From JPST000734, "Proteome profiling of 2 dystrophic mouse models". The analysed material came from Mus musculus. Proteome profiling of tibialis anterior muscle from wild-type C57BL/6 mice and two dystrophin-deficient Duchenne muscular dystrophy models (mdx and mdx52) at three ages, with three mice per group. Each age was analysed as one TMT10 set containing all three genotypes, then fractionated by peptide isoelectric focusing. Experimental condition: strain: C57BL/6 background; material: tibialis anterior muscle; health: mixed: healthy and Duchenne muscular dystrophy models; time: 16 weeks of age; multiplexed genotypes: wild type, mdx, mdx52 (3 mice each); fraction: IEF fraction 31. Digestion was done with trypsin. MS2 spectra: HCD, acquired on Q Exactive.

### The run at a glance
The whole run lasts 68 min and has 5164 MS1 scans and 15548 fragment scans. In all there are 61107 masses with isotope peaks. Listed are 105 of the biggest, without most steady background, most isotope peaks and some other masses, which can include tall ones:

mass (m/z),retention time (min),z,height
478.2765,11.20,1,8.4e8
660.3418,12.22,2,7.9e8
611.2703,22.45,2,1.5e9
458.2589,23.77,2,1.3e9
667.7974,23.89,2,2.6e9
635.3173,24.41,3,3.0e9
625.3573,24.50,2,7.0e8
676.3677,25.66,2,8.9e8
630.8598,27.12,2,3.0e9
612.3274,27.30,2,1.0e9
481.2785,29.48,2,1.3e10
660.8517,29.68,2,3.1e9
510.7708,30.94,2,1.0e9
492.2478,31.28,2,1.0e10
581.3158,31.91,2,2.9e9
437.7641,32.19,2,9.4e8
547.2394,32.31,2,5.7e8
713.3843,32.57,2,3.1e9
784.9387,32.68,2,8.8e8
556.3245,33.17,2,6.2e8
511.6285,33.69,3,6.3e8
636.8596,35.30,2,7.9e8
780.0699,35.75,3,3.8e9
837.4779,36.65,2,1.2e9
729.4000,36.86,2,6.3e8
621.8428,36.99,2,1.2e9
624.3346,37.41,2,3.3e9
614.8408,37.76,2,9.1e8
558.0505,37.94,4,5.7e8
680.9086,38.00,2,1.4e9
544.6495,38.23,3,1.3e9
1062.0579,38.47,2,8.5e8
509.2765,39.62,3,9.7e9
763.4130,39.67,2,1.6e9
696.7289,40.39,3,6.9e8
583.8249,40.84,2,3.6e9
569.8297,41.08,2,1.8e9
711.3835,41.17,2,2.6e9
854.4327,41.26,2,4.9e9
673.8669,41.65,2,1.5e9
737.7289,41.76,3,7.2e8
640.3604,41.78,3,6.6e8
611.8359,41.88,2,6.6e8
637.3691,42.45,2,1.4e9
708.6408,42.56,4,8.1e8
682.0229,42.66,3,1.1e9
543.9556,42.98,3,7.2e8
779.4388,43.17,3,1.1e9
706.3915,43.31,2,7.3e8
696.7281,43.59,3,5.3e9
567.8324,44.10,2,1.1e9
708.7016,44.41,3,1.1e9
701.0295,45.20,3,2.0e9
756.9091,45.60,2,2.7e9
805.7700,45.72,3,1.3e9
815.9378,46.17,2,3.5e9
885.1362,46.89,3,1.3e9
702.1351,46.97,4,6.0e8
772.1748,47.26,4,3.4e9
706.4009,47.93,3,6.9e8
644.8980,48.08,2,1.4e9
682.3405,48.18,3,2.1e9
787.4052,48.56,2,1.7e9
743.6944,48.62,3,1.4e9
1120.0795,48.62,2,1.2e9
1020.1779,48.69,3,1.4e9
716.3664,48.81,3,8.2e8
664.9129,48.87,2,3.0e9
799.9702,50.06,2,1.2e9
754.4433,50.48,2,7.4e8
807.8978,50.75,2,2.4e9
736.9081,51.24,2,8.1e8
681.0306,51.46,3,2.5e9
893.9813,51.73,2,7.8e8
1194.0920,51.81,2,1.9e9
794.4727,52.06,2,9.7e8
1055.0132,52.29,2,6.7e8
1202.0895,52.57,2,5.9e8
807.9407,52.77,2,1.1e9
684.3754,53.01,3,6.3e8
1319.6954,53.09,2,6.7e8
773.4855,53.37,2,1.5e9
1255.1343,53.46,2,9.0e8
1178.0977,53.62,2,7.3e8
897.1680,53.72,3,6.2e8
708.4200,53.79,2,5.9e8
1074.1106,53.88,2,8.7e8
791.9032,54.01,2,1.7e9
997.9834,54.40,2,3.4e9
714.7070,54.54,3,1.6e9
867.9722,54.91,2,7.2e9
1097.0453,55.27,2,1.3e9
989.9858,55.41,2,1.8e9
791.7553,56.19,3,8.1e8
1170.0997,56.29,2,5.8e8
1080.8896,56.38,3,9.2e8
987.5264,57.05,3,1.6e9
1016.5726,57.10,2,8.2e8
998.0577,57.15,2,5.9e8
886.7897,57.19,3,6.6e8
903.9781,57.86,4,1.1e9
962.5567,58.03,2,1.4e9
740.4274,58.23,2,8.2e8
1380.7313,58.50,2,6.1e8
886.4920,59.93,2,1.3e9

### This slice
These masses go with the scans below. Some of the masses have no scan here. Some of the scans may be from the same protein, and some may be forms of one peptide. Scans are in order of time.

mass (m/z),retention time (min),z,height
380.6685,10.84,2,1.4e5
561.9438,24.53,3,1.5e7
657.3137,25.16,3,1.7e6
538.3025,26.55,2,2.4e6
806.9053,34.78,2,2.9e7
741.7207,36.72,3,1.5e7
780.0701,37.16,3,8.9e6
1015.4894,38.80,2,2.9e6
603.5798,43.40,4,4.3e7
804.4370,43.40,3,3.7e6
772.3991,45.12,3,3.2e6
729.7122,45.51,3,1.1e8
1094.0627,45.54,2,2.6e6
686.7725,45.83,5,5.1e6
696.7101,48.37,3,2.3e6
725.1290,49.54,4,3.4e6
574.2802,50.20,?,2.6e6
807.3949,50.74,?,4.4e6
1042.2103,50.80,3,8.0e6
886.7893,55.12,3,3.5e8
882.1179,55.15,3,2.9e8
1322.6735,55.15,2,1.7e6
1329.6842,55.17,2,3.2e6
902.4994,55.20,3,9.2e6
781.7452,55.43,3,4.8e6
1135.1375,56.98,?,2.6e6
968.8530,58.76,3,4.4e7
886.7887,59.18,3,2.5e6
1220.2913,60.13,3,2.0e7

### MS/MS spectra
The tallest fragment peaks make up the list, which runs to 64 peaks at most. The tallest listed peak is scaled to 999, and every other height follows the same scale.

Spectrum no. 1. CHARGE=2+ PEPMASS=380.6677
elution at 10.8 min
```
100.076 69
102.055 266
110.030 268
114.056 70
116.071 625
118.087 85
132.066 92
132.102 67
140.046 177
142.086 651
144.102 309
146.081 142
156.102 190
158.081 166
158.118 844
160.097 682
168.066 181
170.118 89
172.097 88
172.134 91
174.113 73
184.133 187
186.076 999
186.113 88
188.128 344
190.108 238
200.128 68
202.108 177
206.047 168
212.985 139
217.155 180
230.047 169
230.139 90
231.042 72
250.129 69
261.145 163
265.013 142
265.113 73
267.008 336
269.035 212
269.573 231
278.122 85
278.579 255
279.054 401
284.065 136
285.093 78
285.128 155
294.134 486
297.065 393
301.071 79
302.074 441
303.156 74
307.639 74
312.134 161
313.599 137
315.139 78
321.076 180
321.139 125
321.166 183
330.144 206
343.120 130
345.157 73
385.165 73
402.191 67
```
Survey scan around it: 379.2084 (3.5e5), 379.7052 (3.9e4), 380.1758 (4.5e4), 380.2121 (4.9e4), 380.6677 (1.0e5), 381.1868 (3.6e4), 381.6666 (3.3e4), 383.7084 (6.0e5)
Possible sequences: not identified

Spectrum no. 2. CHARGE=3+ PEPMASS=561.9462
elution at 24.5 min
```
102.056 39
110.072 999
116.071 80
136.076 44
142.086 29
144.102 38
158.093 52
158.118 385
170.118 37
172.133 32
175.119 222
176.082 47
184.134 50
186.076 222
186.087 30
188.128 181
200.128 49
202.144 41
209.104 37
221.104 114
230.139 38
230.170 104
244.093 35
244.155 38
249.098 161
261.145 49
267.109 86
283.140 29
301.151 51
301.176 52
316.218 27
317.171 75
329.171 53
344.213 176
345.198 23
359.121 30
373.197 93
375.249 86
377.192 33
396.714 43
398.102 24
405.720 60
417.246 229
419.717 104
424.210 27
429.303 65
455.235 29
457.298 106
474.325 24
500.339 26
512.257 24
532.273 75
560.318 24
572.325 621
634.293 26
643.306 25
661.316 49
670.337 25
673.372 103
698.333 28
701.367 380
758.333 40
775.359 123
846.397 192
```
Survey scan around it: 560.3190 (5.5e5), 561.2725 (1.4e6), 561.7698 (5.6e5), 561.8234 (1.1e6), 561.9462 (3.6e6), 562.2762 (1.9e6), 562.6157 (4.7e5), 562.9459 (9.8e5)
Possible sequences: {"[+229.1629]-NIDEHANEDVE[+14.0157]R": "90%"}
Source protein: Ras-related protein Rab-10 (Rab10, P61027)
Assigned peaks:
| m/z | ion |
|---|---|
| 102.056 | imm. E |
| 110.072 | imm. H |
| 158.093 | y1-NH3+ |
| 175.119 | y1+ |
| 186.087 | int AN |
| 209.104 | int HA |
| 230.170 | intact tag |
| 244.093 | int NE |
| 249.098 | int EH-H2O |
| 267.109 | int EH |
| 301.151 | y2-NH3+ |
| 316.218 | a1+ |
| 344.213 | b1+ |
| 359.121 | int NED |
| 417.246 | y3+ |
| 419.717 | b5++ |
| 429.303 | a2+ |
| 455.235 | b6++ |
| 457.298 | b2+ |
| 512.257 | b7++ |
| 532.273 | y4+ |
| 572.325 | b3+ |
| 634.293 | b9++ |
| 643.306 | y5-H2O+ |
| 661.316 | y5+ |
| 673.372 | a4+ |
| 701.367 | b4+ |
| 758.333 | y6-NH3+ |
| 775.359 | y6+ |
| 846.397 | y7+ |

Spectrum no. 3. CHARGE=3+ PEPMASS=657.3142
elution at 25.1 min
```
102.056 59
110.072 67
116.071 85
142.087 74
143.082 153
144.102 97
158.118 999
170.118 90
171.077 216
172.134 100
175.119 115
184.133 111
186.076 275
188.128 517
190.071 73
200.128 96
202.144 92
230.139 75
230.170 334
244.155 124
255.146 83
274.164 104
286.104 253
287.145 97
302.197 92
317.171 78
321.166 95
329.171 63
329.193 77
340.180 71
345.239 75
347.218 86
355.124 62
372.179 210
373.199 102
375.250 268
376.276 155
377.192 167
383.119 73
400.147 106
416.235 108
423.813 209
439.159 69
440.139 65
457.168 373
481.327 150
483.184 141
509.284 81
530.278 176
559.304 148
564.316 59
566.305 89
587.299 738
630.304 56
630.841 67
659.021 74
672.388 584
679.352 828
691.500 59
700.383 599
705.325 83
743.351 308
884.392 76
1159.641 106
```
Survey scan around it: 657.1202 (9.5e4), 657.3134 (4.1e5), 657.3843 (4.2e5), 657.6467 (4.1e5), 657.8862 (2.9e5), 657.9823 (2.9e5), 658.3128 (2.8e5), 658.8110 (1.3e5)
Possible sequences: {"[+229.1629]-GENGLP[+15.9949]GDNGAP[+15.9949]GPM[+15.9949]GPR": "60%", "[+229.1629]-GENGLP[+15.9949]GDNGAP[+15.9949]GP[+15.9949]MGPR": "5%"}
Source protein: Collagen alpha-1(III) chain (Col3a1, P08121), if the peptide is right
Assigned peaks (best match):
| m/z | ion |
|---|---|
| 102.056 | imm. E |
| 175.119 | y1+ |
| 230.170 | intact tag |
| 255.146 | y2-NH3+ |
| 286.104 | int P[+15.9949]GD |
| 287.145 | y5++ |
| 329.193 | y3+ |
| 340.180 | y7-CH4SO++ |
| 372.179 | y7++ |
| 400.147 | int P[+15.9949]GDN |
| 416.235 | b2+ |
| 457.168 | int P[+15.9949]GDNG |
| 509.284 | y5-CH4SO+ |
| 530.278 | b3+ |
| 559.304 | a4+ |
| 566.305 | y6-CH4SO+ |
| 587.299 | b4+ |
| 630.304 | y6+ |
| 672.388 | a5+ |
| 679.352 | y7-CH4SO+ |
| 700.383 | b5+ |
| 743.351 | y7+ |

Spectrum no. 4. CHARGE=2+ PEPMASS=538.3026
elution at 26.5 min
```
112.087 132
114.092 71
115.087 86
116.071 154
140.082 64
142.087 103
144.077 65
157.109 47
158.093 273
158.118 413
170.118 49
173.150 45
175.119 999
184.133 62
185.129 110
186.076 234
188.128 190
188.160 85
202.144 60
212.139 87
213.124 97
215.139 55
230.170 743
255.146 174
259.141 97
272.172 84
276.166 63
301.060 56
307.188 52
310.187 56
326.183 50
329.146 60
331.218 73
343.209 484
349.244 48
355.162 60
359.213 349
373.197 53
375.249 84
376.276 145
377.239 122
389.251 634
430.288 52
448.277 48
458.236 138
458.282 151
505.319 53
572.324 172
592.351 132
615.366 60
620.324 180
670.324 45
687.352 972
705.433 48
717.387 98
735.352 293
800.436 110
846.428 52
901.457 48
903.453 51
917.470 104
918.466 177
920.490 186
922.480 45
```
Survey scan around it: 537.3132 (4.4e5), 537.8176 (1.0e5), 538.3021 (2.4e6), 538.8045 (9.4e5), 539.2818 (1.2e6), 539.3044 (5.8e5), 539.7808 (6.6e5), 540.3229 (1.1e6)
Possible sequences: {"[+229.1629]-EVNDLTR": "99%"}
Source protein: Periplakin (Ppl, Q9R269)
Assigned peaks:
| m/z | ion |
|---|---|
| 112.087 | imm. R-NH3 |
| 157.109 | y1-H2O+ |
| 158.093 | y1-NH3+ |
| 175.119 | y1+ |
| 215.139 | int LT |
| 230.170 | intact tag |
| 259.141 | y2-NH3+ |
| 276.166 | y2+ |
| 329.146 | int VND |
| 331.218 | a1+ |
| 359.213 | b1+ |
| 389.251 | y3+ |
| 430.288 | a2+ |
| 458.282 | b2+ |
| 572.324 | b3+ |
| 670.324 | b4-NH3+ |
| 687.352 | b4+ |
| 717.387 | y6+ |
| 800.436 | b5+ |

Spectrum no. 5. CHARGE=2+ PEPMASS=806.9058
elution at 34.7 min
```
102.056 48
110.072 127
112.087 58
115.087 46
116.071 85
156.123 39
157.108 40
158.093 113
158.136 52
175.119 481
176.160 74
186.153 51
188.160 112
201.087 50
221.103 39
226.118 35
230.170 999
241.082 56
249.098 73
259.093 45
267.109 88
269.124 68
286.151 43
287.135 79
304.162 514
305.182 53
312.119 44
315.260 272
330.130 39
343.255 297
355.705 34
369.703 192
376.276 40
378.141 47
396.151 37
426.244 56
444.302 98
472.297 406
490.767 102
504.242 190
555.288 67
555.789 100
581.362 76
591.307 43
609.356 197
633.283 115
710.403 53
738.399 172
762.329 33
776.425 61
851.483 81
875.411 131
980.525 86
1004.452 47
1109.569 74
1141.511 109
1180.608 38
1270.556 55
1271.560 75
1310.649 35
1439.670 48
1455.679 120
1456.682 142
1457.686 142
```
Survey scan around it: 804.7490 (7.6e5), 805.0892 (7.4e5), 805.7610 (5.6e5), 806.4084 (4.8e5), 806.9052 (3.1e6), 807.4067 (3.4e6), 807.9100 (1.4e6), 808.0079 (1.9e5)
Possible sequences: {"[+229.1629]-IQ[+0.9840]HELEEAEER": "50%", "[+229.1629]-LQ[+0.9840]HELEEAEER": "50%"}
Source protein: Myosin-4 (Myh4, Q5SX39) (or a close relative)
Assigned peaks (best match):
| m/z | ion |
|---|---|
| 102.056 | imm. E |
| 110.072 | imm. H |
| 112.087 | imm. R-NH3 |
| 157.108 | y1-H2O+ |
| 158.093 | y1-NH3+ |
| 175.119 | y1+ |
| 201.087 | int EA |
| 230.170 | intact tag |
| 241.082 | int EE-H2O |
| 259.093 | int EE |
| 267.109 | int Q[+0.9840]H |
| 286.151 | y2-H2O+ |
| 287.135 | y2-NH3+ |
| 304.162 | y2+ |
| 312.119 | int EEA-H2O |
| 315.260 | a1+ |
| 330.130 | int EEA |
| 343.255 | b1+ |
| 378.141 | int Q[+0.9840]HE-H2O |
| 396.151 | int Q[+0.9840]HE |
| 426.244 | b5++ |
| 444.302 | a2+ |
| 472.297 | b2+ |
| 490.767 | b6++ |
| 504.242 | y4+ |
| 555.288 | b7++ |
| 581.362 | a3+ |
| 609.356 | b3+ |
| 633.283 | y5+ |
| 710.403 | a4+ |
| 738.399 | b4+ |
| 762.329 | y6+ |
| 851.483 | b5+ |
| 875.411 | y7+ |
| 980.525 | b6+ |
| 1004.452 | y8+ |
| 1109.569 | b7+ |
| 1141.511 | y9+ |
| 1180.608 | b8+ |
| 1270.556 | y10+ |
| 1271.560 | y10+ M+1 |

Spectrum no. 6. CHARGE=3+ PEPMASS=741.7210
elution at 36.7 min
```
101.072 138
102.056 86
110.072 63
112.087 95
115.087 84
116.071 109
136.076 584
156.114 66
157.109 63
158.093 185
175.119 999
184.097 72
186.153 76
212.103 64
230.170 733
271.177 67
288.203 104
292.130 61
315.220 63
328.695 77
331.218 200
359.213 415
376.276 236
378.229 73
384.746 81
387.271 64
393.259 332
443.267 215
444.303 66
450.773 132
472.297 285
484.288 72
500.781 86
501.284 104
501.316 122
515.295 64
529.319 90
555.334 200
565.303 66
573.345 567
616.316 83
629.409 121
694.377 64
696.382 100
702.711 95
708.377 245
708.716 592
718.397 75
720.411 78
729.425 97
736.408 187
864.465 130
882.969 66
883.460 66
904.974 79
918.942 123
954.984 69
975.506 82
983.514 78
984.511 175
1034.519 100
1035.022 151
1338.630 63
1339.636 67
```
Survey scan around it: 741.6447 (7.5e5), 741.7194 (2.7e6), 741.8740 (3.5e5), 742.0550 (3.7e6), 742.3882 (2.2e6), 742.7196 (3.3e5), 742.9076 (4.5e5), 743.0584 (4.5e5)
Possible sequences: {"[+229.1629]-ELTYQTEEDRK[+100.0160]NVLR": "85%"}
Source protein: Myosin-4 (Myh4, Q5SX39) (or a close relative)
Assigned peaks:
| m/z | ion |
|---|---|
| 101.072 | imm. Q |
| 102.056 | imm. E |
| 112.087 | imm. R-NH3 |
| 136.076 | imm. Y |
| 157.109 | y1-H2O+ |
| 158.093 | y1-NH3+ |
| 175.119 | y1+ |
| 230.170 | intact tag |
| 271.177 | y2-NH3+ |
| 288.203 | y2+ |
| 292.130 | int YQ |
| 331.218 | a1+ |
| 359.213 | b1+ |
| 387.271 | y3+ |
| 443.267 | y6++ |
| 444.303 | a2+ |
| 472.297 | b2+ |
| 484.288 | y4-NH3+ |
| 500.781 | y7++ |
| 501.284 | y7++ M+1 |
| 501.316 | y4+ |
| 555.334 | b3-H2O+ |
| 565.303 | y8++ |
| 573.345 | b3+ |
| 718.397 | b4-H2O+ |
| 729.425 | y5+ |
| 736.408 | b4+ |
| 864.465 | b5+ |
| 918.942 | b12++ |
| 1338.630 | b9+ |
| 1339.636 | b9+ M+1 |

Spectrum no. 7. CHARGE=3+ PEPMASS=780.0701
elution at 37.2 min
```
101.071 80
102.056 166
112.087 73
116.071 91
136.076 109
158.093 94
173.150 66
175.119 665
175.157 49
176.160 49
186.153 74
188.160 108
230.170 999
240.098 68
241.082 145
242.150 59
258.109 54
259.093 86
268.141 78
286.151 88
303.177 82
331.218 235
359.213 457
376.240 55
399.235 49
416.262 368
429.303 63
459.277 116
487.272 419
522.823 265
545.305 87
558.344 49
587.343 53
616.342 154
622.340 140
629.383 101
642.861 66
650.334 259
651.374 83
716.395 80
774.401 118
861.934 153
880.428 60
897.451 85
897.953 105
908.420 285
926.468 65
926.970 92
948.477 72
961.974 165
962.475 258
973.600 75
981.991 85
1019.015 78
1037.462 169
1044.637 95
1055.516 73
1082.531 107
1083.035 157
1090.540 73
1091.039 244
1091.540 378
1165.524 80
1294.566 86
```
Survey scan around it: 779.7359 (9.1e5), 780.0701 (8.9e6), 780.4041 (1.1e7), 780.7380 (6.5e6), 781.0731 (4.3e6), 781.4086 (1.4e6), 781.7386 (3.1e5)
Possible sequences: {"[+229.1629]-EQYEEEQEAK[+229.1629]AELQR": "99%"}
Source protein: Myosin-4 (Myh4, Q5SX39) (or a close relative)
Assigned peaks:
| m/z | ion |
|---|---|
| 101.071 | imm. Q |
| 102.056 | imm. E |
| 112.087 | imm. R-NH3 |
| 136.076 | imm. Y |
| 158.093 | y1-NH3+ |
| 175.119 | y1+ |
| 230.170 | intact tag |
| 240.098 | int EQ-H2O |
| 241.082 | int EE-H2O |
| 242.150 | int LQ |
| 258.109 | int EQ |
| 259.093 | int EE |
| 286.151 | y2-NH3+ |
| 303.177 | y2+ |
| 331.218 | a1+ |
| 359.213 | b1+ |
| 399.235 | y3-NH3+ |
| 416.262 | y3+ |
| 429.303 | int AK[+229.1629] |
| 459.277 | a2+ |
| 487.272 | b2+ |
| 522.823 | y7++ |
| 545.305 | y4+ |
| 558.344 | int EAK[+229.1629] |
| 587.343 | y8++ |
| 616.342 | y5+ |
| 622.340 | a3+ |
| 629.383 | int EAK[+229.1629]A |
| 642.861 | y9-NH3++ |
| 650.334 | b3+ |
| 651.374 | y9++ |
| 774.401 | parent-NH3+++ |
| 861.934 | b10++ |
| 880.428 | a5+ |
| 897.451 | b11++ |
| 897.953 | b11++ M+1 |
| 908.420 | b5+ |
| 926.468 | y13++ |
| 926.970 | y13++ M+1 |
| 961.974 | b12++ |
| 962.475 | b12++ M+1 |
| 973.600 | y6+ |
| 981.991 | y14-NH3++ |
| 1037.462 | b6+ |
| 1044.637 | y7+ |
| 1165.524 | b7+ |
| 1294.566 | b8+ |

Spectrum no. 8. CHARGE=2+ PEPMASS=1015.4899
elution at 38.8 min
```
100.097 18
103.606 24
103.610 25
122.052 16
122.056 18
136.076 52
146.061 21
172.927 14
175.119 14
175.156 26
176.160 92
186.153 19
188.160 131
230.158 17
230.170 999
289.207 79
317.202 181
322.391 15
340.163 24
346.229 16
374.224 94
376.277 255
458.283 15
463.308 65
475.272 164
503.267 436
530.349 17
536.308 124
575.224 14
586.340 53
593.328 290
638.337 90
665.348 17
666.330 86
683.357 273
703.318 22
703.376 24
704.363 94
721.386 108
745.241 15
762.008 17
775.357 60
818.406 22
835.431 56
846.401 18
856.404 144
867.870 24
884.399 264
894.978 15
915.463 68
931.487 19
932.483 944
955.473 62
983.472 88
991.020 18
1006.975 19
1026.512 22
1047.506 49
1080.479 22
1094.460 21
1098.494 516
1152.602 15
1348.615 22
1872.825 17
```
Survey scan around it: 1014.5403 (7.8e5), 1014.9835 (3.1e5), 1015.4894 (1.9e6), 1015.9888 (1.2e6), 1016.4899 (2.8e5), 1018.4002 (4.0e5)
Possible sequences: {"[+229.1629]-SGEYW[+31.9898]VDPNQGC[+57.0215]K[+229.1629]": "90%"}
Source protein: Collagen alpha-1(III) chain (Col3a1, P08121)
Assigned peaks:
| m/z | ion |
|---|---|
| 136.076 | imm. Y |
| 230.170 | intact tag |
| 289.207 | a1+ |
| 317.202 | b1+ |
| 340.163 | int PNQ |
| 346.229 | a2+ |
| 374.224 | b2+ |
| 376.277 | y1+ |
| 475.272 | a3+ |
| 503.267 | b3+ |
| 536.308 | y2+ |
| 593.328 | y3+ |
| 638.337 | a4+ |
| 666.330 | b4+ |
| 703.376 | y4-H2O+ |
| 704.363 | y4-NH3+ |
| 721.386 | y4+ |
| 818.406 | y5-NH3+ |
| 835.431 | y5+ |
| 856.404 | a5+ |
| 884.399 | b5+ |
| 915.463 | y6-NH3+ |
| 932.483 | y6+ |
| 955.473 | a6+ |
| 983.472 | b6+ |
| 1006.975 | parent-NH3++ |
| 1047.506 | y7+ |
| 1080.479 | b7-H2O+ |
| 1098.494 | b7+ |

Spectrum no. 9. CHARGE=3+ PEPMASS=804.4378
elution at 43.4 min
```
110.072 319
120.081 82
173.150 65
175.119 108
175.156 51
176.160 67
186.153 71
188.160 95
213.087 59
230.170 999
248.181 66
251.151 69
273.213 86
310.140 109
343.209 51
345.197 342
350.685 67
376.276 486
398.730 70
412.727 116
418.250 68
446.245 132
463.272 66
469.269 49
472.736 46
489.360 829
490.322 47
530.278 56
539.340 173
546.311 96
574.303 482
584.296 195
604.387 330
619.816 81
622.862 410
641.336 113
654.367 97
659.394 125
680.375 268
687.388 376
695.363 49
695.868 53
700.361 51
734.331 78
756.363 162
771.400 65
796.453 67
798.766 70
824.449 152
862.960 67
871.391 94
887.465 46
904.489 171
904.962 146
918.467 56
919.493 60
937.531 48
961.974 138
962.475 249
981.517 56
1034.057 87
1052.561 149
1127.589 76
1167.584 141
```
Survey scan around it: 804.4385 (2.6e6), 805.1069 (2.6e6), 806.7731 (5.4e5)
Possible sequences: {"[+229.1629]-DTQLHLDDALRGQDDLK[+229.1629]": "99%"}
Source protein: Myosin-4 (Myh4, Q5SX39)
Assigned peaks:
| m/z | ion |
|---|---|
| 110.072 | imm. H |
| 230.170 | intact tag |
| 251.151 | int LH |
| 345.197 | b1+ |
| 376.276 | y1+ |
| 412.727 | b5++ |
| 418.250 | a2+ |
| 446.245 | b2+ |
| 469.269 | b6++ |
| 489.360 | y2+ |
| 546.311 | a3+ |
| 574.303 | b3+ |
| 584.296 | b8++ |
| 604.387 | y3+ |
| 619.816 | b9++ |
| 622.862 | y9++ |
| 659.394 | a4+ |
| 680.375 | y10++ |
| 687.388 | b4+ |
| 796.453 | a5+ |
| 798.766 | parent-NH3+++ |
| 824.449 | b5+ |
| 862.960 | y13++ |
| 887.465 | y6-NH3+ |
| 904.489 | y6+ |
| 937.531 | b6+ |
| 961.974 | b15++ |
| 962.475 | b15++ M+1 |
| 1034.057 | y16++ |
| 1052.561 | b7+ |
| 1167.584 | b8+ |

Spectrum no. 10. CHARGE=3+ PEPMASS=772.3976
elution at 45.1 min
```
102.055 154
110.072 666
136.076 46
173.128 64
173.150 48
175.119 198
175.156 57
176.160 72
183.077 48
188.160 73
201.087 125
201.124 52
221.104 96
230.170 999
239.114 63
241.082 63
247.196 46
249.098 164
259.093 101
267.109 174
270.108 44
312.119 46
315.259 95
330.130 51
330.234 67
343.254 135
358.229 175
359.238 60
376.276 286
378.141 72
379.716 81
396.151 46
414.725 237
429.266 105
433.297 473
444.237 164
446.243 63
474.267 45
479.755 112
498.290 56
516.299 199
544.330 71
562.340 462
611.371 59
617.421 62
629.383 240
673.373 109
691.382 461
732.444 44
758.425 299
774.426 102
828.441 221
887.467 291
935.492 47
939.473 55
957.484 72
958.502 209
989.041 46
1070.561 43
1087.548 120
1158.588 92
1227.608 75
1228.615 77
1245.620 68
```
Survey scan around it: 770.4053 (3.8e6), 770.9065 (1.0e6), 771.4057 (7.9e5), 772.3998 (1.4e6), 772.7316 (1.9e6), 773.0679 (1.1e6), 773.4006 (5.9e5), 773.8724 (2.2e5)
Possible sequences: {"[+229.1629]-QASLEEAEASLEHEEGK[+229.1629]": "99%"}
Source protein: Myosin-4 (Myh4, Q5SX39)
Assigned peaks:
| m/z | ion |
|---|---|
| 102.055 | imm. E |
| 110.072 | imm. H |
| 173.128 | int SL-CO |
| 183.077 | int EA-H2O |
| 201.087 | int EA |
| 201.124 | int SL |
| 230.170 | intact tag |
| 239.114 | int EH-CO |
| 241.082 | int EE-H2O |
| 249.098 | int EH-H2O |
| 259.093 | int EE |
| 267.109 | int EH |
| 312.119 | int EEA-H2O |
| 330.130 | int EEA |
| 330.234 | a1+ |
| 358.229 | b1+ |
| 376.276 | y1+ |
| 378.141 | int EHE-H2O |
| 396.151 | int EHE |
| 414.725 | y5++ |
| 429.266 | b2+ |
| 433.297 | y2+ |
| 498.290 | b3-H2O+ |
| 516.299 | b3+ |
| 544.330 | y3-H2O+ |
| 562.340 | y3+ |
| 611.371 | b4-H2O+ |
| 629.383 | b4+ |
| 673.373 | y4-H2O+ |
| 691.382 | y4+ |
| 758.425 | b5+ |
| 828.441 | y5+ |
| 887.467 | b6+ |
| 939.473 | y6-H2O+ |
| 957.484 | y6+ |
| 958.502 | b7+ |
| 1070.561 | y7+ |
| 1087.548 | b8+ |
| 1158.588 | b9+ |
| 1227.608 | b10-H2O+ |
| 1228.615 | b10-H2O+ M+1 |
| 1245.620 | b10+ |

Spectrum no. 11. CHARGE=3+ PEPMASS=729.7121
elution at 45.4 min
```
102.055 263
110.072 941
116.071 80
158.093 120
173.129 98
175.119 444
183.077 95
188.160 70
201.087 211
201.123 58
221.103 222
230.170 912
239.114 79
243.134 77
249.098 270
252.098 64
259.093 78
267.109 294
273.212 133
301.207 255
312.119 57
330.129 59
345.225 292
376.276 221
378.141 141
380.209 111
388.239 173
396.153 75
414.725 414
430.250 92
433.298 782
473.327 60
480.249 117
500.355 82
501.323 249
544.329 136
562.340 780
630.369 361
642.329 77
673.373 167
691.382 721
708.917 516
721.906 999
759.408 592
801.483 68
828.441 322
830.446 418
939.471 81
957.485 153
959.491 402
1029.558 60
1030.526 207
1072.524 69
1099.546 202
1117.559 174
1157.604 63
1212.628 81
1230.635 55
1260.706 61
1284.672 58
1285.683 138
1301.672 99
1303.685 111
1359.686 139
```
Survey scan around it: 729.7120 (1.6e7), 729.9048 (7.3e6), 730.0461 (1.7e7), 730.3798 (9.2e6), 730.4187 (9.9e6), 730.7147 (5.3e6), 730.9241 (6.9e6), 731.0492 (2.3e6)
Against scan 10, the neutral mass is about 128.06 Da lighter. Recurring here: scan 10's y1+, y2+, y3+, y4+, y5+, y5++ and y6+. Moved by the same mass: that scan's b2+ to 301.207 (b1+ here), b3+ to 388.239 (b2+ here), b4+ to 501.323 (b3+ here), b5+ to 630.369 (b4+ here), b6+ to 759.408 (b5+ here).
Possible sequences: {"[+229.1629]-ASLEEAEASLEHEEGK[+229.1629]": "99%"}
Source protein: Myosin-4 (Myh4, Q5SX39)
Assigned peaks:
| m/z | ion |
|---|---|
| 102.055 | imm. E |
| 110.072 | imm. H |
| 173.129 | int SL-CO |
| 183.077 | int EA-H2O |
| 201.087 | int EA |
| 201.123 | int SL |
| 230.170 | intact tag |
| 239.114 | int EH-CO |
| 243.134 | int LE |
| 249.098 | int EH-H2O |
| 259.093 | int EE |
| 267.109 | int EH |
| 273.212 | a1+ |
| 301.207 | b1+ |
| 312.119 | int EEA-H2O |
| 330.129 | int EEA |
| 376.276 | y1+ |
| 378.141 | int EHE-H2O |
| 388.239 | b2+ |
| 396.153 | int EHE |
| 414.725 | y5++ |
| 433.298 | y2+ |
| 473.327 | a3+ |
| 501.323 | b3+ |
| 544.329 | y3-H2O+ |
| 562.340 | y3+ |
| 630.369 | b4+ |
| 673.373 | y4-H2O+ |
| 691.382 | y4+ |
| 759.408 | b5+ |
| 828.441 | y5+ |
| 830.446 | b6+ |
| 939.471 | y6-H2O+ |
| 957.485 | y6+ |
| 959.491 | b7+ |
| 1030.526 | b8+ |
| 1099.546 | b9-H2O+ |
| 1117.559 | b9+ |
| 1157.604 | y8+ |
| 1212.628 | b10-H2O+ |
| 1230.635 | b10+ |
| 1359.686 | b11+ |

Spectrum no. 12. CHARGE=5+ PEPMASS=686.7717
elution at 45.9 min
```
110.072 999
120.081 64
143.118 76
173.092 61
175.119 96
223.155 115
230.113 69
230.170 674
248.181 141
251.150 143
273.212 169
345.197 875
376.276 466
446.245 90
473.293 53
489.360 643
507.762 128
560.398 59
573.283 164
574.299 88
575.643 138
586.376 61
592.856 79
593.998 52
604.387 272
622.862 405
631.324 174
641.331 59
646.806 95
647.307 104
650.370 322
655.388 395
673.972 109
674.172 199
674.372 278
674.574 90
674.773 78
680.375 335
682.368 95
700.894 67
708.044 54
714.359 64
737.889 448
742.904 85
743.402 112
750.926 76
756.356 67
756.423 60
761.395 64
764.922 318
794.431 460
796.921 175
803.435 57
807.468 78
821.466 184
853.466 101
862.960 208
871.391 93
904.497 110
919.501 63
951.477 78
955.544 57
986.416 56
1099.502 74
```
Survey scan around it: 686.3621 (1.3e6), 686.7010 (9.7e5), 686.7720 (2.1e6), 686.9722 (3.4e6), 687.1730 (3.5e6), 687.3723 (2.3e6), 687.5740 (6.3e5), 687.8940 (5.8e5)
Compared with scan 9, the neutral mass is about 1018.53 Da heavier. Shared peaks include scan 9's y1+, y2+, y3+, y6+, y9++, y10++ and y13++.
Possible sequences: {"[+229.1629]-N[+0.9840]TQGM[+15.9949]LK[+229.1629]DTQLHLDDALRGQDDLK[+229.1629]": "99%"}
Source protein: Myosin-4 (Myh4, Q5SX39)
Assigned peaks:
| m/z | ion |
|---|---|
| 110.072 | imm. H |
| 223.155 | int LH-CO |
| 230.113 | int TQ |
| 230.170 | intact tag |
| 251.150 | int LH |
| 345.197 | b1+ |
| 376.276 | y1+ |
| 446.245 | b2+ |
| 473.293 | int K[+229.1629]D |
| 489.360 | y2+ |
| 574.299 | b3+ |
| 575.643 | y13+++ |
| 586.376 | y3-H2O+ |
| 604.387 | y3+ |
| 622.862 | y9++ |
| 631.324 | b4+ |
| 673.972 | parent-CH4SO^5 |
| 674.172 | parent-CH4SO^5 M+1 |
| 674.372 | parent-CH4SO^5 M+2 |
| 674.574 | parent-CH4SO^5 M+3 |
| 680.375 | y10++ |
| 682.368 | b8++ |
| 714.359 | b5-CH4SO+ |
| 737.889 | y11++ |
| 794.431 | y12++ |
| 796.921 | b10++ |
| 853.466 | b11++ |
| 862.960 | y13++ |
| 904.497 | y6+ |
| 919.501 | y14++ |

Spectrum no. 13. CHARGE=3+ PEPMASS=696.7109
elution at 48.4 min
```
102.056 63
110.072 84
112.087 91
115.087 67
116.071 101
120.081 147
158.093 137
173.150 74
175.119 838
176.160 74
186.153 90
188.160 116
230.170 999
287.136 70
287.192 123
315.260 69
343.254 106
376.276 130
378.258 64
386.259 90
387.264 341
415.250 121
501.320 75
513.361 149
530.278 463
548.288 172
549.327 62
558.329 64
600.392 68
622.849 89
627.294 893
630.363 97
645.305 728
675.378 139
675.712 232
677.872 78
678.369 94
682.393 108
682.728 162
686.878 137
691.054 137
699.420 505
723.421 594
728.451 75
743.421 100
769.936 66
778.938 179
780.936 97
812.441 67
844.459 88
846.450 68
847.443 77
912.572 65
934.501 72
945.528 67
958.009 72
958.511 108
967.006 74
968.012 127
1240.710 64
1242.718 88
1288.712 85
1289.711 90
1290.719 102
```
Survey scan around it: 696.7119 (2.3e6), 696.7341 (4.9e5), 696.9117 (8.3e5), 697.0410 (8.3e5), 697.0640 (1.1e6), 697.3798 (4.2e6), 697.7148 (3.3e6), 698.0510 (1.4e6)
Possible sequences: none found

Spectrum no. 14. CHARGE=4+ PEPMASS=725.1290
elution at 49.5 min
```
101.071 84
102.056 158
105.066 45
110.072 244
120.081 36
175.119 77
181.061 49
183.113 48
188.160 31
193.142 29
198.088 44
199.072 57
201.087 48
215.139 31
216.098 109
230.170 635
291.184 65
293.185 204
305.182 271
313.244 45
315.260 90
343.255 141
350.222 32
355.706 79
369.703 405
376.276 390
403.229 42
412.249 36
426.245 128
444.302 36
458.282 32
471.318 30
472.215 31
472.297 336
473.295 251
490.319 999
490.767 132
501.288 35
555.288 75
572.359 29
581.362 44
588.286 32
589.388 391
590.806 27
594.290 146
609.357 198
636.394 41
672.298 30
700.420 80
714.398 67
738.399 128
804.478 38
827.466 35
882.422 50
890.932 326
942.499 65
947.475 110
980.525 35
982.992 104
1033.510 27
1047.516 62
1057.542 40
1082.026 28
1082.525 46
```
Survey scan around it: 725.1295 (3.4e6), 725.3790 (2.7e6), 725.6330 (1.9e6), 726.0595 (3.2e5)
Possible sequences: {"[+229.1629]-IQ[+0.9840]HELEEAEERADIAESQVNK[+229.1629]": "50%", "[+229.1629]-LQ[+0.9840]HELEEAEERADIAESQVNK[+229.1629]": "50%"}
Source protein: Myosin-4 (Myh4, Q5SX39) (or a close relative)
Assigned peaks (best match):
| m/z | ion |
|---|---|
| 101.071 | imm. Q |
| 102.056 | imm. E |
| 110.072 | imm. H |
| 198.088 | int SQ-H2O |
| 201.087 | int EA |
| 216.098 | int SQ |
| 230.170 | intact tag |
| 305.182 | b3++ |
| 315.260 | a1+ |
| 343.255 | b1+ |
| 369.703 | b4++ |
| 376.276 | y1+ |
| 426.245 | b5++ |
| 444.302 | a2+ |
| 472.215 | int ERAD |
| 472.297 | b2+ |
| 473.295 | y2-NH3+ |
| 490.319 | y2+ |
| 490.767 | b6++ |
| 555.288 | b7++ |
| 572.359 | y3-NH3+ |
| 581.362 | a3+ |
| 589.388 | y3+ |
| 590.806 | b8++ |
| 594.290 | b13+++ |
| 609.357 | b3+ |
| 700.420 | y4-NH3+ |
| 738.399 | b4+ |
| 804.478 | y5+ |
| 882.422 | b13-NH3++ |
| 890.932 | b13++ |
| 947.475 | b14++ |
| 980.525 | b6+ |
| 982.992 | b15++ |
| 1047.516 | b16++ |
| 1082.026 | b17-H2O++ |
| 1082.525 | b17-NH3++ |

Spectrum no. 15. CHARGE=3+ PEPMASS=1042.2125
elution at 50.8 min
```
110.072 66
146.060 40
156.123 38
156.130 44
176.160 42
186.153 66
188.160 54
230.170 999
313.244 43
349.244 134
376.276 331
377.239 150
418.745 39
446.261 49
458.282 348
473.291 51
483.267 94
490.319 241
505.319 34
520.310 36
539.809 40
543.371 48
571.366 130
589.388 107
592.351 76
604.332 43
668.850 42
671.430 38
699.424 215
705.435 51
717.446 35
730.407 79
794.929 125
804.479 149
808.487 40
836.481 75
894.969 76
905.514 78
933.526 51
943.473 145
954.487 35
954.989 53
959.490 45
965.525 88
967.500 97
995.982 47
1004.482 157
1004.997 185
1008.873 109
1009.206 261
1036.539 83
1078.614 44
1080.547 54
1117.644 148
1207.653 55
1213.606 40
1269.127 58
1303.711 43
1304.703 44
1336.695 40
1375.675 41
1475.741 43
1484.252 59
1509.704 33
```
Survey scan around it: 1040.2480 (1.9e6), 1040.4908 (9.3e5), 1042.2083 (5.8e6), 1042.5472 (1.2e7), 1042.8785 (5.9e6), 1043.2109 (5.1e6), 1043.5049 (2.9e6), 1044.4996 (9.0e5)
Possible sequences: {"[+229.1629]-K[+100.0160]IQHELEEAEERADIAESQVNK[+229.1629]": "45%", "[+229.1629]-K[+100.0160]LQHELEEAEERADIAESQVNK[+229.1629]": "45%"}
Source protein: Myosin-4 (Myh4, Q5SX39) (or a close relative)
Assigned peaks (best match):
| m/z | ion |
|---|---|
| 110.072 | imm. H |
| 230.170 | intact tag |
| 376.276 | y1+ |
| 418.745 | b4++ |
| 458.282 | b1+ |
| 473.291 | y2-NH3+ |
| 483.267 | b5++ |
| 490.319 | y2+ |
| 539.809 | b6++ |
| 543.371 | a2+ |
| 571.366 | b2+ |
| 589.388 | y3+ |
| 604.332 | b7++ |
| 668.850 | b8++ |
| 671.430 | a3+ |
| 699.424 | b3+ |
| 717.446 | y4+ |
| 730.407 | y11++ |
| 794.929 | y12++ |
| 804.479 | y5+ |
| 808.487 | a4+ |
| 836.481 | b4+ |
| 894.969 | y14++ |
| 933.526 | y6+ |
| 959.490 | y15++ |
| 965.525 | b5+ |
| 995.982 | b14-NH3++ |
| 1036.539 | parent-NH3+++ |
| 1078.614 | b6+ |
| 1080.547 | y17++ |
| 1117.644 | y8+ |
| 1207.653 | b7+ |
| 1213.606 | y19++ |
| 1269.127 | y20-NH3++ |
| 1303.711 | y10+ |
| 1336.695 | b8+ |

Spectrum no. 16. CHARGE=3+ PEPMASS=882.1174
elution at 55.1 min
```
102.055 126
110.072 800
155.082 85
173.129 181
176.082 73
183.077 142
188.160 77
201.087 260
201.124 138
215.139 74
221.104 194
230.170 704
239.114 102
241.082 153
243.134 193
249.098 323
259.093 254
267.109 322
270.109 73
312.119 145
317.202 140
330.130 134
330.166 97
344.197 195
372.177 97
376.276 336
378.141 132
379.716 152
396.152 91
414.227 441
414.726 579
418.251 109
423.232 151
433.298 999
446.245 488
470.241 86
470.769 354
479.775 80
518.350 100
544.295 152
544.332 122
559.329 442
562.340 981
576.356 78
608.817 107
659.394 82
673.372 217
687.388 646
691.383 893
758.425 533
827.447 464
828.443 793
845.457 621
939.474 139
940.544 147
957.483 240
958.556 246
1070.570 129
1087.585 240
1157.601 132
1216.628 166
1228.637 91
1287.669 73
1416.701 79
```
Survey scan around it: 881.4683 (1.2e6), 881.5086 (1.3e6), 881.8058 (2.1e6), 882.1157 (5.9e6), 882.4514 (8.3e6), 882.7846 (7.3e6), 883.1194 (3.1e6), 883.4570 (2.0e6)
Relative to scan 10, this peptide measures about 329.16 Da heavier. Shared peaks include that scan's y1+, y2+, y3+, y4+, y5+, y5++, y6+ and y7+. Shifted by that mass: scan 10's b1+ to 687.388 (b4+ here), b2+ to 758.425 (b5+ here), b3+ to 845.457 (b6+ here), b5+ to 1087.585 (b8+ here), b6+ to 1216.628 (b9+ here).
Possible sequences: {"[+229.1629]-SELQASLEEAEASLEHEEGK[+229.1629]": "99%"}
Source protein: Myosin-4 (Myh4, Q5SX39)
Assigned peaks:
| m/z | ion |
|---|---|
| 102.055 | imm. E |
| 110.072 | imm. H |
| 173.129 | int SL-CO |
| 183.077 | int EA-H2O |
| 201.087 | int EA |
| 201.124 | int SL |
| 215.139 | int EL-CO |
| 230.170 | intact tag |
| 239.114 | int EH-CO |
| 241.082 | int EE-H2O |
| 243.134 | int EL |
| 249.098 | int EH-H2O |
| 259.093 | int EE |
| 267.109 | int EH |
| 312.119 | int EEA-H2O |
| 317.202 | b1+ |
| 330.130 | int EEA |
| 330.166 | int SLE |
| 372.177 | int LEE |
| 376.276 | y1+ |
| 378.141 | int EHE-H2O |
| 396.152 | int EHE |
| 414.726 | y5++ |
| 418.251 | a2+ |
| 433.298 | y2+ |
| 446.245 | b2+ |
| 470.241 | y6-H2O++ |
| 544.332 | y3-H2O+ |
| 559.329 | b3+ |
| 562.340 | y3+ |
| 659.394 | a4+ |
| 673.372 | y4-H2O+ |
| 687.388 | b4+ |
| 691.383 | y4+ |
| 758.425 | b5+ |
| 827.447 | b6-H2O+ |
| 828.443 | y5+ |
| 845.457 | b6+ |
| 939.474 | y6-H2O+ |
| 957.483 | y6+ |
| 1070.570 | y7+ |
| 1087.585 | b8+ |
| 1157.601 | y8+ |
| 1216.628 | b9+ |
| 1228.637 | y9+ |
| 1287.669 | b10+ |
| 1416.701 | b11+ |

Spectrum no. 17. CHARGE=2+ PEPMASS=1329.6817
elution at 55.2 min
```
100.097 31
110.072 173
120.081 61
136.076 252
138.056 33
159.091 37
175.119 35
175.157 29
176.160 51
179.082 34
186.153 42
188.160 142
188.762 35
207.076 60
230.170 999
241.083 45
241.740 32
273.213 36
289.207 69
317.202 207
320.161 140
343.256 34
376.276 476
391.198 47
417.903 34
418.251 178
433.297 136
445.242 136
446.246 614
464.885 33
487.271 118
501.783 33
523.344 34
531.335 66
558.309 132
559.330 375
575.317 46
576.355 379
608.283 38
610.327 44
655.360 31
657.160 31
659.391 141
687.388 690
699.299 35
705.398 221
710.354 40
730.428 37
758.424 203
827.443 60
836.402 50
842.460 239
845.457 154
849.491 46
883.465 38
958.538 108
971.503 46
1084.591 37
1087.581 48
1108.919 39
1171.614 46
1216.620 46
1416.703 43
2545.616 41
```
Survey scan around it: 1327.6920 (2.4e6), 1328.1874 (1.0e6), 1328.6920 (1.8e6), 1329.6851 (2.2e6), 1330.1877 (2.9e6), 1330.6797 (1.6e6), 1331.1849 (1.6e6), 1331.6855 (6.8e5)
Compared with scan 16, this peptide measures about 14.02 Da heavier. Recurring here: scan 16's b4+, b5+, b6+, b8+, b9+, b11+, y1+ and y2+. Shifted by that mass: scan 16's y3+ to 576.355, y4+ to 705.398, y5+ to 842.460, y6+ to 971.503, y7+ to 1084.591.
Possible sequences: {"[+229.1629]-SELQASLEEAEASLEHEE[+14.0157]GK[+229.1629]": "90%"}
Source protein: Myosin-4 (Myh4, Q5SX39)
Assigned peaks:
| m/z | ion |
|---|---|
| 110.072 | imm. H |
| 230.170 | intact tag |
| 289.207 | a1+ |
| 317.202 | b1+ |
| 376.276 | y1+ |
| 418.251 | a2+ |
| 433.297 | y2+ |
| 446.246 | b2+ |
| 531.335 | a3+ |
| 559.330 | b3+ |
| 576.355 | y3+ |
| 659.391 | a4+ |
| 687.388 | b4+ |
| 705.398 | y4+ |
| 730.428 | a5+ |
| 758.424 | b5+ |
| 827.443 | b6-H2O+ |
| 842.460 | y5+ |
| 845.457 | b6+ |
| 958.538 | b7+ |
| 971.503 | y6+ |
| 1084.591 | y7+ |
| 1087.581 | b8+ |
| 1171.614 | y8+ |
| 1216.620 | b9+ |
| 1416.703 | b11+ |

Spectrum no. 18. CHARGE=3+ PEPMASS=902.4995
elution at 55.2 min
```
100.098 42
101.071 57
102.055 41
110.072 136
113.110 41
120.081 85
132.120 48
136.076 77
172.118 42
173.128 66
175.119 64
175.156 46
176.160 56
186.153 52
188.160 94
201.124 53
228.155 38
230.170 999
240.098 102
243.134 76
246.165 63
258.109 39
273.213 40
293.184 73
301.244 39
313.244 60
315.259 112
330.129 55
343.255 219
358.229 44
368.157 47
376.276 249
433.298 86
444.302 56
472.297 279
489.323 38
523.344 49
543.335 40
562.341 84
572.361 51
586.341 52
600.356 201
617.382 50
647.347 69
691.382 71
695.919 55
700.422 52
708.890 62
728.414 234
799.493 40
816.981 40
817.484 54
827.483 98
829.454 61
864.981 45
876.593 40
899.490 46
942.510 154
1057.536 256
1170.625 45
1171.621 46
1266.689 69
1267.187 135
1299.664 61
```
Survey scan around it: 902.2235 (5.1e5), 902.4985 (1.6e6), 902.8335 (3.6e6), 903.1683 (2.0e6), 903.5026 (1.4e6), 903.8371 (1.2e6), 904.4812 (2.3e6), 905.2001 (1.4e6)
Possible sequences: {"[+229.1629]-LEQQVDDLESSLEQEK[+229.1629]K[+229.1629]": "99%"}
Source protein: Myosin-3 (Myh3, P13541)
Assigned peaks:
| m/z | ion |
|---|---|
| 101.071 | imm. Q |
| 102.055 | imm. E |
| 230.170 | intact tag |
| 315.259 | a1+ |
| 330.129 | int VDD |
| 343.255 | b1+ |
| 376.276 | y1+ |
| 444.302 | a2+ |
| 472.297 | b2+ |
| 572.361 | a3+ |
| 600.356 | b3+ |
| 700.422 | a4+ |
| 728.414 | b4+ |
| 799.493 | a5+ |
| 827.483 | b5+ |
| 942.510 | b6+ |
| 1057.536 | b7+ |
| 1170.625 | b8+ |
| 1171.621 | b8+ M+1 |
| 1299.664 | b9+ |

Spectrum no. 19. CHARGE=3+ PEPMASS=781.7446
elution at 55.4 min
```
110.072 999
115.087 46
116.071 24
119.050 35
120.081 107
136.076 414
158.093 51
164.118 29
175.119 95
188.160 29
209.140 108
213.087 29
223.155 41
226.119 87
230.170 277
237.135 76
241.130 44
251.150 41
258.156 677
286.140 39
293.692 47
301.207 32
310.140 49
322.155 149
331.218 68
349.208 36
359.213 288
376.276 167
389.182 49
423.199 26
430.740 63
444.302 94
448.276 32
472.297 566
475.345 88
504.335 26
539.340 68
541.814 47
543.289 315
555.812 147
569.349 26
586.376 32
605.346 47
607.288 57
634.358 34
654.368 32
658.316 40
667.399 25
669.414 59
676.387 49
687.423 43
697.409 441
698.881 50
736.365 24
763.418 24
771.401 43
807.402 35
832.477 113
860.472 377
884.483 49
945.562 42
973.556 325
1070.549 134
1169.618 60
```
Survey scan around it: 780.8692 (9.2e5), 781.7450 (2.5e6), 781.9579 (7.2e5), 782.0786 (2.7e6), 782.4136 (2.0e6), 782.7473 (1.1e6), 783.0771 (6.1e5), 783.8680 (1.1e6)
Possible sequences: {"[+229.1629]-EIPQYLHVGEIIDGIDM[+15.9949]R": "99%"}
Source protein: Cell surface hyaluronidase (Cemip2, Q5FWI3)
Assigned peaks:
| m/z | ion |
|---|---|
| 110.072 | imm. H |
| 136.076 | imm. Y |
| 158.093 | y1-NH3+ |
| 175.119 | y1+ |
| 209.140 | int HV-CO |
| 223.155 | int LH-CO |
| 226.119 | int PQ |
| 230.170 | intact tag |
| 237.135 | int HV |
| 251.150 | int LH |
| 258.156 | y2-CH4SO+ |
| 286.140 | int VGE |
| 322.155 | y2+ |
| 331.218 | a1+ |
| 359.213 | b1+ |
| 389.182 | int PQY |
| 423.199 | int HVGE |
| 444.302 | a2+ |
| 472.297 | b2+ |
| 543.289 | y5-CH4SO+ |
| 555.812 | b7++ |
| 569.349 | b3+ |
| 605.346 | b8++ |
| 607.288 | y5+ |
| 658.316 | y6-CH4SO+ |
| 669.414 | a4+ |
| 697.409 | b4+ |
| 771.401 | y7-CH4SO+ |
| 832.477 | a5+ |
| 860.472 | b5+ |
| 884.483 | y8-CH4SO+ |
| 945.562 | a6+ |
| 973.556 | b6+ |
| 1070.549 | y10-CH4SO+ |
| 1169.618 | y11-CH4SO+ |

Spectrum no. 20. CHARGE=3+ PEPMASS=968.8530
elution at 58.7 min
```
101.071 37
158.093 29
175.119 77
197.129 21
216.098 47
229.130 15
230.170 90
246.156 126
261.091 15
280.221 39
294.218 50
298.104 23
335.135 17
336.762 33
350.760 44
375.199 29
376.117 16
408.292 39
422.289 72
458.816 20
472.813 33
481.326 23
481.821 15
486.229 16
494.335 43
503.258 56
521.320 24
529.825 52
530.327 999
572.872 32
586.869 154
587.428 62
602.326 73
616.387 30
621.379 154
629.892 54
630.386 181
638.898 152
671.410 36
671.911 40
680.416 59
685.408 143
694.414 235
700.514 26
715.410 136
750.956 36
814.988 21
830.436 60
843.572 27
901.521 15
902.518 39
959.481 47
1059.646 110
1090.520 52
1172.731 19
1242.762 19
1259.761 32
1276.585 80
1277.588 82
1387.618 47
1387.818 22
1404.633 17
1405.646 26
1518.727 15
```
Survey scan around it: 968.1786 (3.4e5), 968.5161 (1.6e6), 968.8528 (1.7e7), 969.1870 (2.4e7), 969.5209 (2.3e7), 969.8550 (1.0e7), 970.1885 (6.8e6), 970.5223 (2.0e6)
Possible sequences: {"[+229.1629]-K[+229.1629]LE[+14.0157]TDISQIQGEMEDIVQEAR": "90%"}
Source protein: Myosin-4 (Myh4, Q5SX39) (or a close relative)
Assigned peaks:
| m/z | ion |
|---|---|
| 101.071 | imm. Q |
| 158.093 | y1-NH3+ |
| 175.119 | y1+ |
| 216.098 | int SQ |
| 229.130 | y2-NH3+ |
| 230.170 | intact tag |
| 246.156 | y2+ |
| 261.091 | int EM |
| 294.218 | b1++ |
| 350.760 | b2++ |
| 375.199 | y3+ |
| 376.117 | int MED |
| 422.289 | b3++ |
| 472.813 | b4++ |
| 486.229 | y4-NH3+ |
| 503.258 | y4+ |
| 521.320 | b5-H2O++ |
| 530.327 | b5++ |
| 586.869 | b6++ |
| 587.428 | b1+ |
| 602.326 | y5+ |
| 621.379 | b7-H2O++ |
| 630.386 | b7++ |
| 685.408 | b8-H2O++ |
| 694.414 | b8++ |
| 700.514 | b2+ |
| 715.410 | y6+ |
| 750.956 | b9++ |
| 814.988 | b10++ |
| 830.436 | y7+ |
| 843.572 | b3+ |
| 959.481 | y8+ |
| 1059.646 | b5+ |
| 1090.520 | y9+ |
| 1172.731 | b6+ |
| 1259.761 | b7+ |
| 1276.585 | y11+ |
| 1277.588 | y11+ M+1 |
| 1387.618 | y12-NH3+ |
| 1387.818 | b8+ |
| 1404.633 | y12+ |
| 1405.646 | y12+ M+1 |

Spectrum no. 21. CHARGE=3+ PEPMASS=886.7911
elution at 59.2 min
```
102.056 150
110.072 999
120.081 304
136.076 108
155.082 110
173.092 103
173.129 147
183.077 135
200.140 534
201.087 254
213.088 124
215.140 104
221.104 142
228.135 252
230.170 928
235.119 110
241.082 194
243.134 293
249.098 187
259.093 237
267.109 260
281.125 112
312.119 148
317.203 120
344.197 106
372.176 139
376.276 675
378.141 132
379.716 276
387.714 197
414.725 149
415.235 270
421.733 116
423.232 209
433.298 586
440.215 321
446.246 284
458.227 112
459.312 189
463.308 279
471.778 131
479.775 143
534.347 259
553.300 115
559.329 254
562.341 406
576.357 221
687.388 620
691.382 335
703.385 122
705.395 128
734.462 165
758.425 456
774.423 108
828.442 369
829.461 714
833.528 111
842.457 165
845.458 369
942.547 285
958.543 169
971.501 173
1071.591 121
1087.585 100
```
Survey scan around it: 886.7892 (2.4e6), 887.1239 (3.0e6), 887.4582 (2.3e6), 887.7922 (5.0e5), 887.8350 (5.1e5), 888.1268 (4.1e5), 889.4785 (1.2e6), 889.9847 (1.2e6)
Possible sequences: {"[+229.1629]-SELQASLEEAEASLE[+14.0157]HEEGK[+229.1629]": "50%", "[+229.1629]-SELQASLEEAEASLEHE[+14.0157]EGK[+229.1629]": "25%", "[+229.1629]-SELQASLEEAEASLEHEE[+14.0157]GK[+229.1629]": "10%"}
Source protein: Myosin-4 (Myh4, Q5SX39)
Assigned peaks (best match):
| m/z | ion |
|---|---|
| 102.056 | imm. E |
| 110.072 | imm. H |
| 230.170 | intact tag |
| 317.203 | b1+ |
| 372.176 | int LEE |
| 376.276 | y1+ |
| 414.725 | y5++ |
| 433.298 | y2+ |
| 446.246 | b2+ |
| 559.329 | b3+ |
| 562.341 | y3+ |
| 687.388 | b4+ |
| 691.382 | y4+ |
| 758.425 | b5+ |
| 828.442 | y5+ |
| 845.458 | b6+ |
| 958.543 | b7+ |
| 971.501 | y6+ |
| 1087.585 | b8+ |

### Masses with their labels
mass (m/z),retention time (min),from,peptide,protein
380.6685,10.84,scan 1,unassigned,-
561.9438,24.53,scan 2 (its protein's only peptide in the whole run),[+229.1629]-NIDEHANEDVE[+14.0157]R,Rab10 (rests on one peptide)
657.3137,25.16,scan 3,[+229.1629]-GENGLP[+15.9949]GDNGAP[+15.9949]GPM[+15.9949]GPR (uncertain),"Col3a1, if the peptide is right"
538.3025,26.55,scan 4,[+229.1629]-EVNDLTR,Ppl
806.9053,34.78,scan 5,[+229.1629]-IQ[+0.9840]HELEEAEER (I or L uncertain),Myh4 (or a close relative)
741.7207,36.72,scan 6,[+229.1629]-ELTYQTEEDRK[+100.0160]NVLR,Myh4 (or a close relative)
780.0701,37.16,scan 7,[+229.1629]-EQYEEEQEAK[+229.1629]AELQR,Myh4 (or a close relative)
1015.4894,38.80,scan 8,[+229.1629]-SGEYW[+31.9898]VDPNQGC[+57.0215]K[+229.1629],Col3a1
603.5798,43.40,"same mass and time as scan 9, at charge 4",[+229.1629]-DTQLHLDDALRGQDDLK[+229.1629],Myh4
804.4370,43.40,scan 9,[+229.1629]-DTQLHLDDALRGQDDLK[+229.1629],Myh4
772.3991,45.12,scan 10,[+229.1629]-QASLEEAEASLEHEEGK[+229.1629],Myh4
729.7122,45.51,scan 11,[+229.1629]-ASLEEAEASLEHEEGK[+229.1629],Myh4
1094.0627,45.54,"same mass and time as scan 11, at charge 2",[+229.1629]-ASLEEAEASLEHEEGK[+229.1629],Myh4
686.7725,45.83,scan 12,[+229.1629]-N[+0.9840]TQGM[+15.9949]LK[+229.1629]DTQLHLDDALRGQDDLK[+229.1629],Myh4
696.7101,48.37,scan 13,unassigned,-
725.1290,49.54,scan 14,[+229.1629]-IQ[+0.9840]HELEEAEERADIAESQVNK[+229.1629] (I or L uncertain),Myh4 (or a close relative)
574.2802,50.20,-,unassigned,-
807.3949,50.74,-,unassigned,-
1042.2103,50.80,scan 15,[+229.1629]-K[+100.0160]IQHELEEAEERADIAESQVNK[+229.1629] (I or L uncertain),Myh4 (or a close relative)
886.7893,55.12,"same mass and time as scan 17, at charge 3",[+229.1629]-SELQASLEEAEASLEHEE[+14.0157]GK[+229.1629],Myh4
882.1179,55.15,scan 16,[+229.1629]-SELQASLEEAEASLEHEEGK[+229.1629],Myh4
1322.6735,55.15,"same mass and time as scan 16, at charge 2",[+229.1629]-SELQASLEEAEASLEHEEGK[+229.1629],Myh4
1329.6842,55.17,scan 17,[+229.1629]-SELQASLEEAEASLEHEE[+14.0157]GK[+229.1629],Myh4
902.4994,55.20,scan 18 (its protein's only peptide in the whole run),[+229.1629]-LEQQVDDLESSLEQEK[+229.1629]K[+229.1629],Myh3 (rests on one peptide)
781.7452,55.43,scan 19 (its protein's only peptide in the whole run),[+229.1629]-EIPQYLHVGEIIDGIDM[+15.9949]R,Cemip2 (rests on one peptide)
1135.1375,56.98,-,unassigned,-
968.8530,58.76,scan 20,[+229.1629]-K[+229.1629]LE[+14.0157]TDISQIQGEMEDIVQEAR,Myh4 (or a close relative)
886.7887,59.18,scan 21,[+229.1629]-SELQASLEEAEASLE[+14.0157]HEEGK[+229.1629] (site uncertain),Myh4
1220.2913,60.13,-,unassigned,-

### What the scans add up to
- Scans 5, 6, 7, 9, 10, 11, 12, 14, 15, 16, 17, 20 and 21: 11 peptides of Myosin-4 (Myh4, Q5SX39). These scans cover residues 1349-1363, 1542-1561, 1649-1672, 1733-1753, 1853-1867 and 1902-1923 of its 1939 residues. 6 of the peptides could also come from a close relative.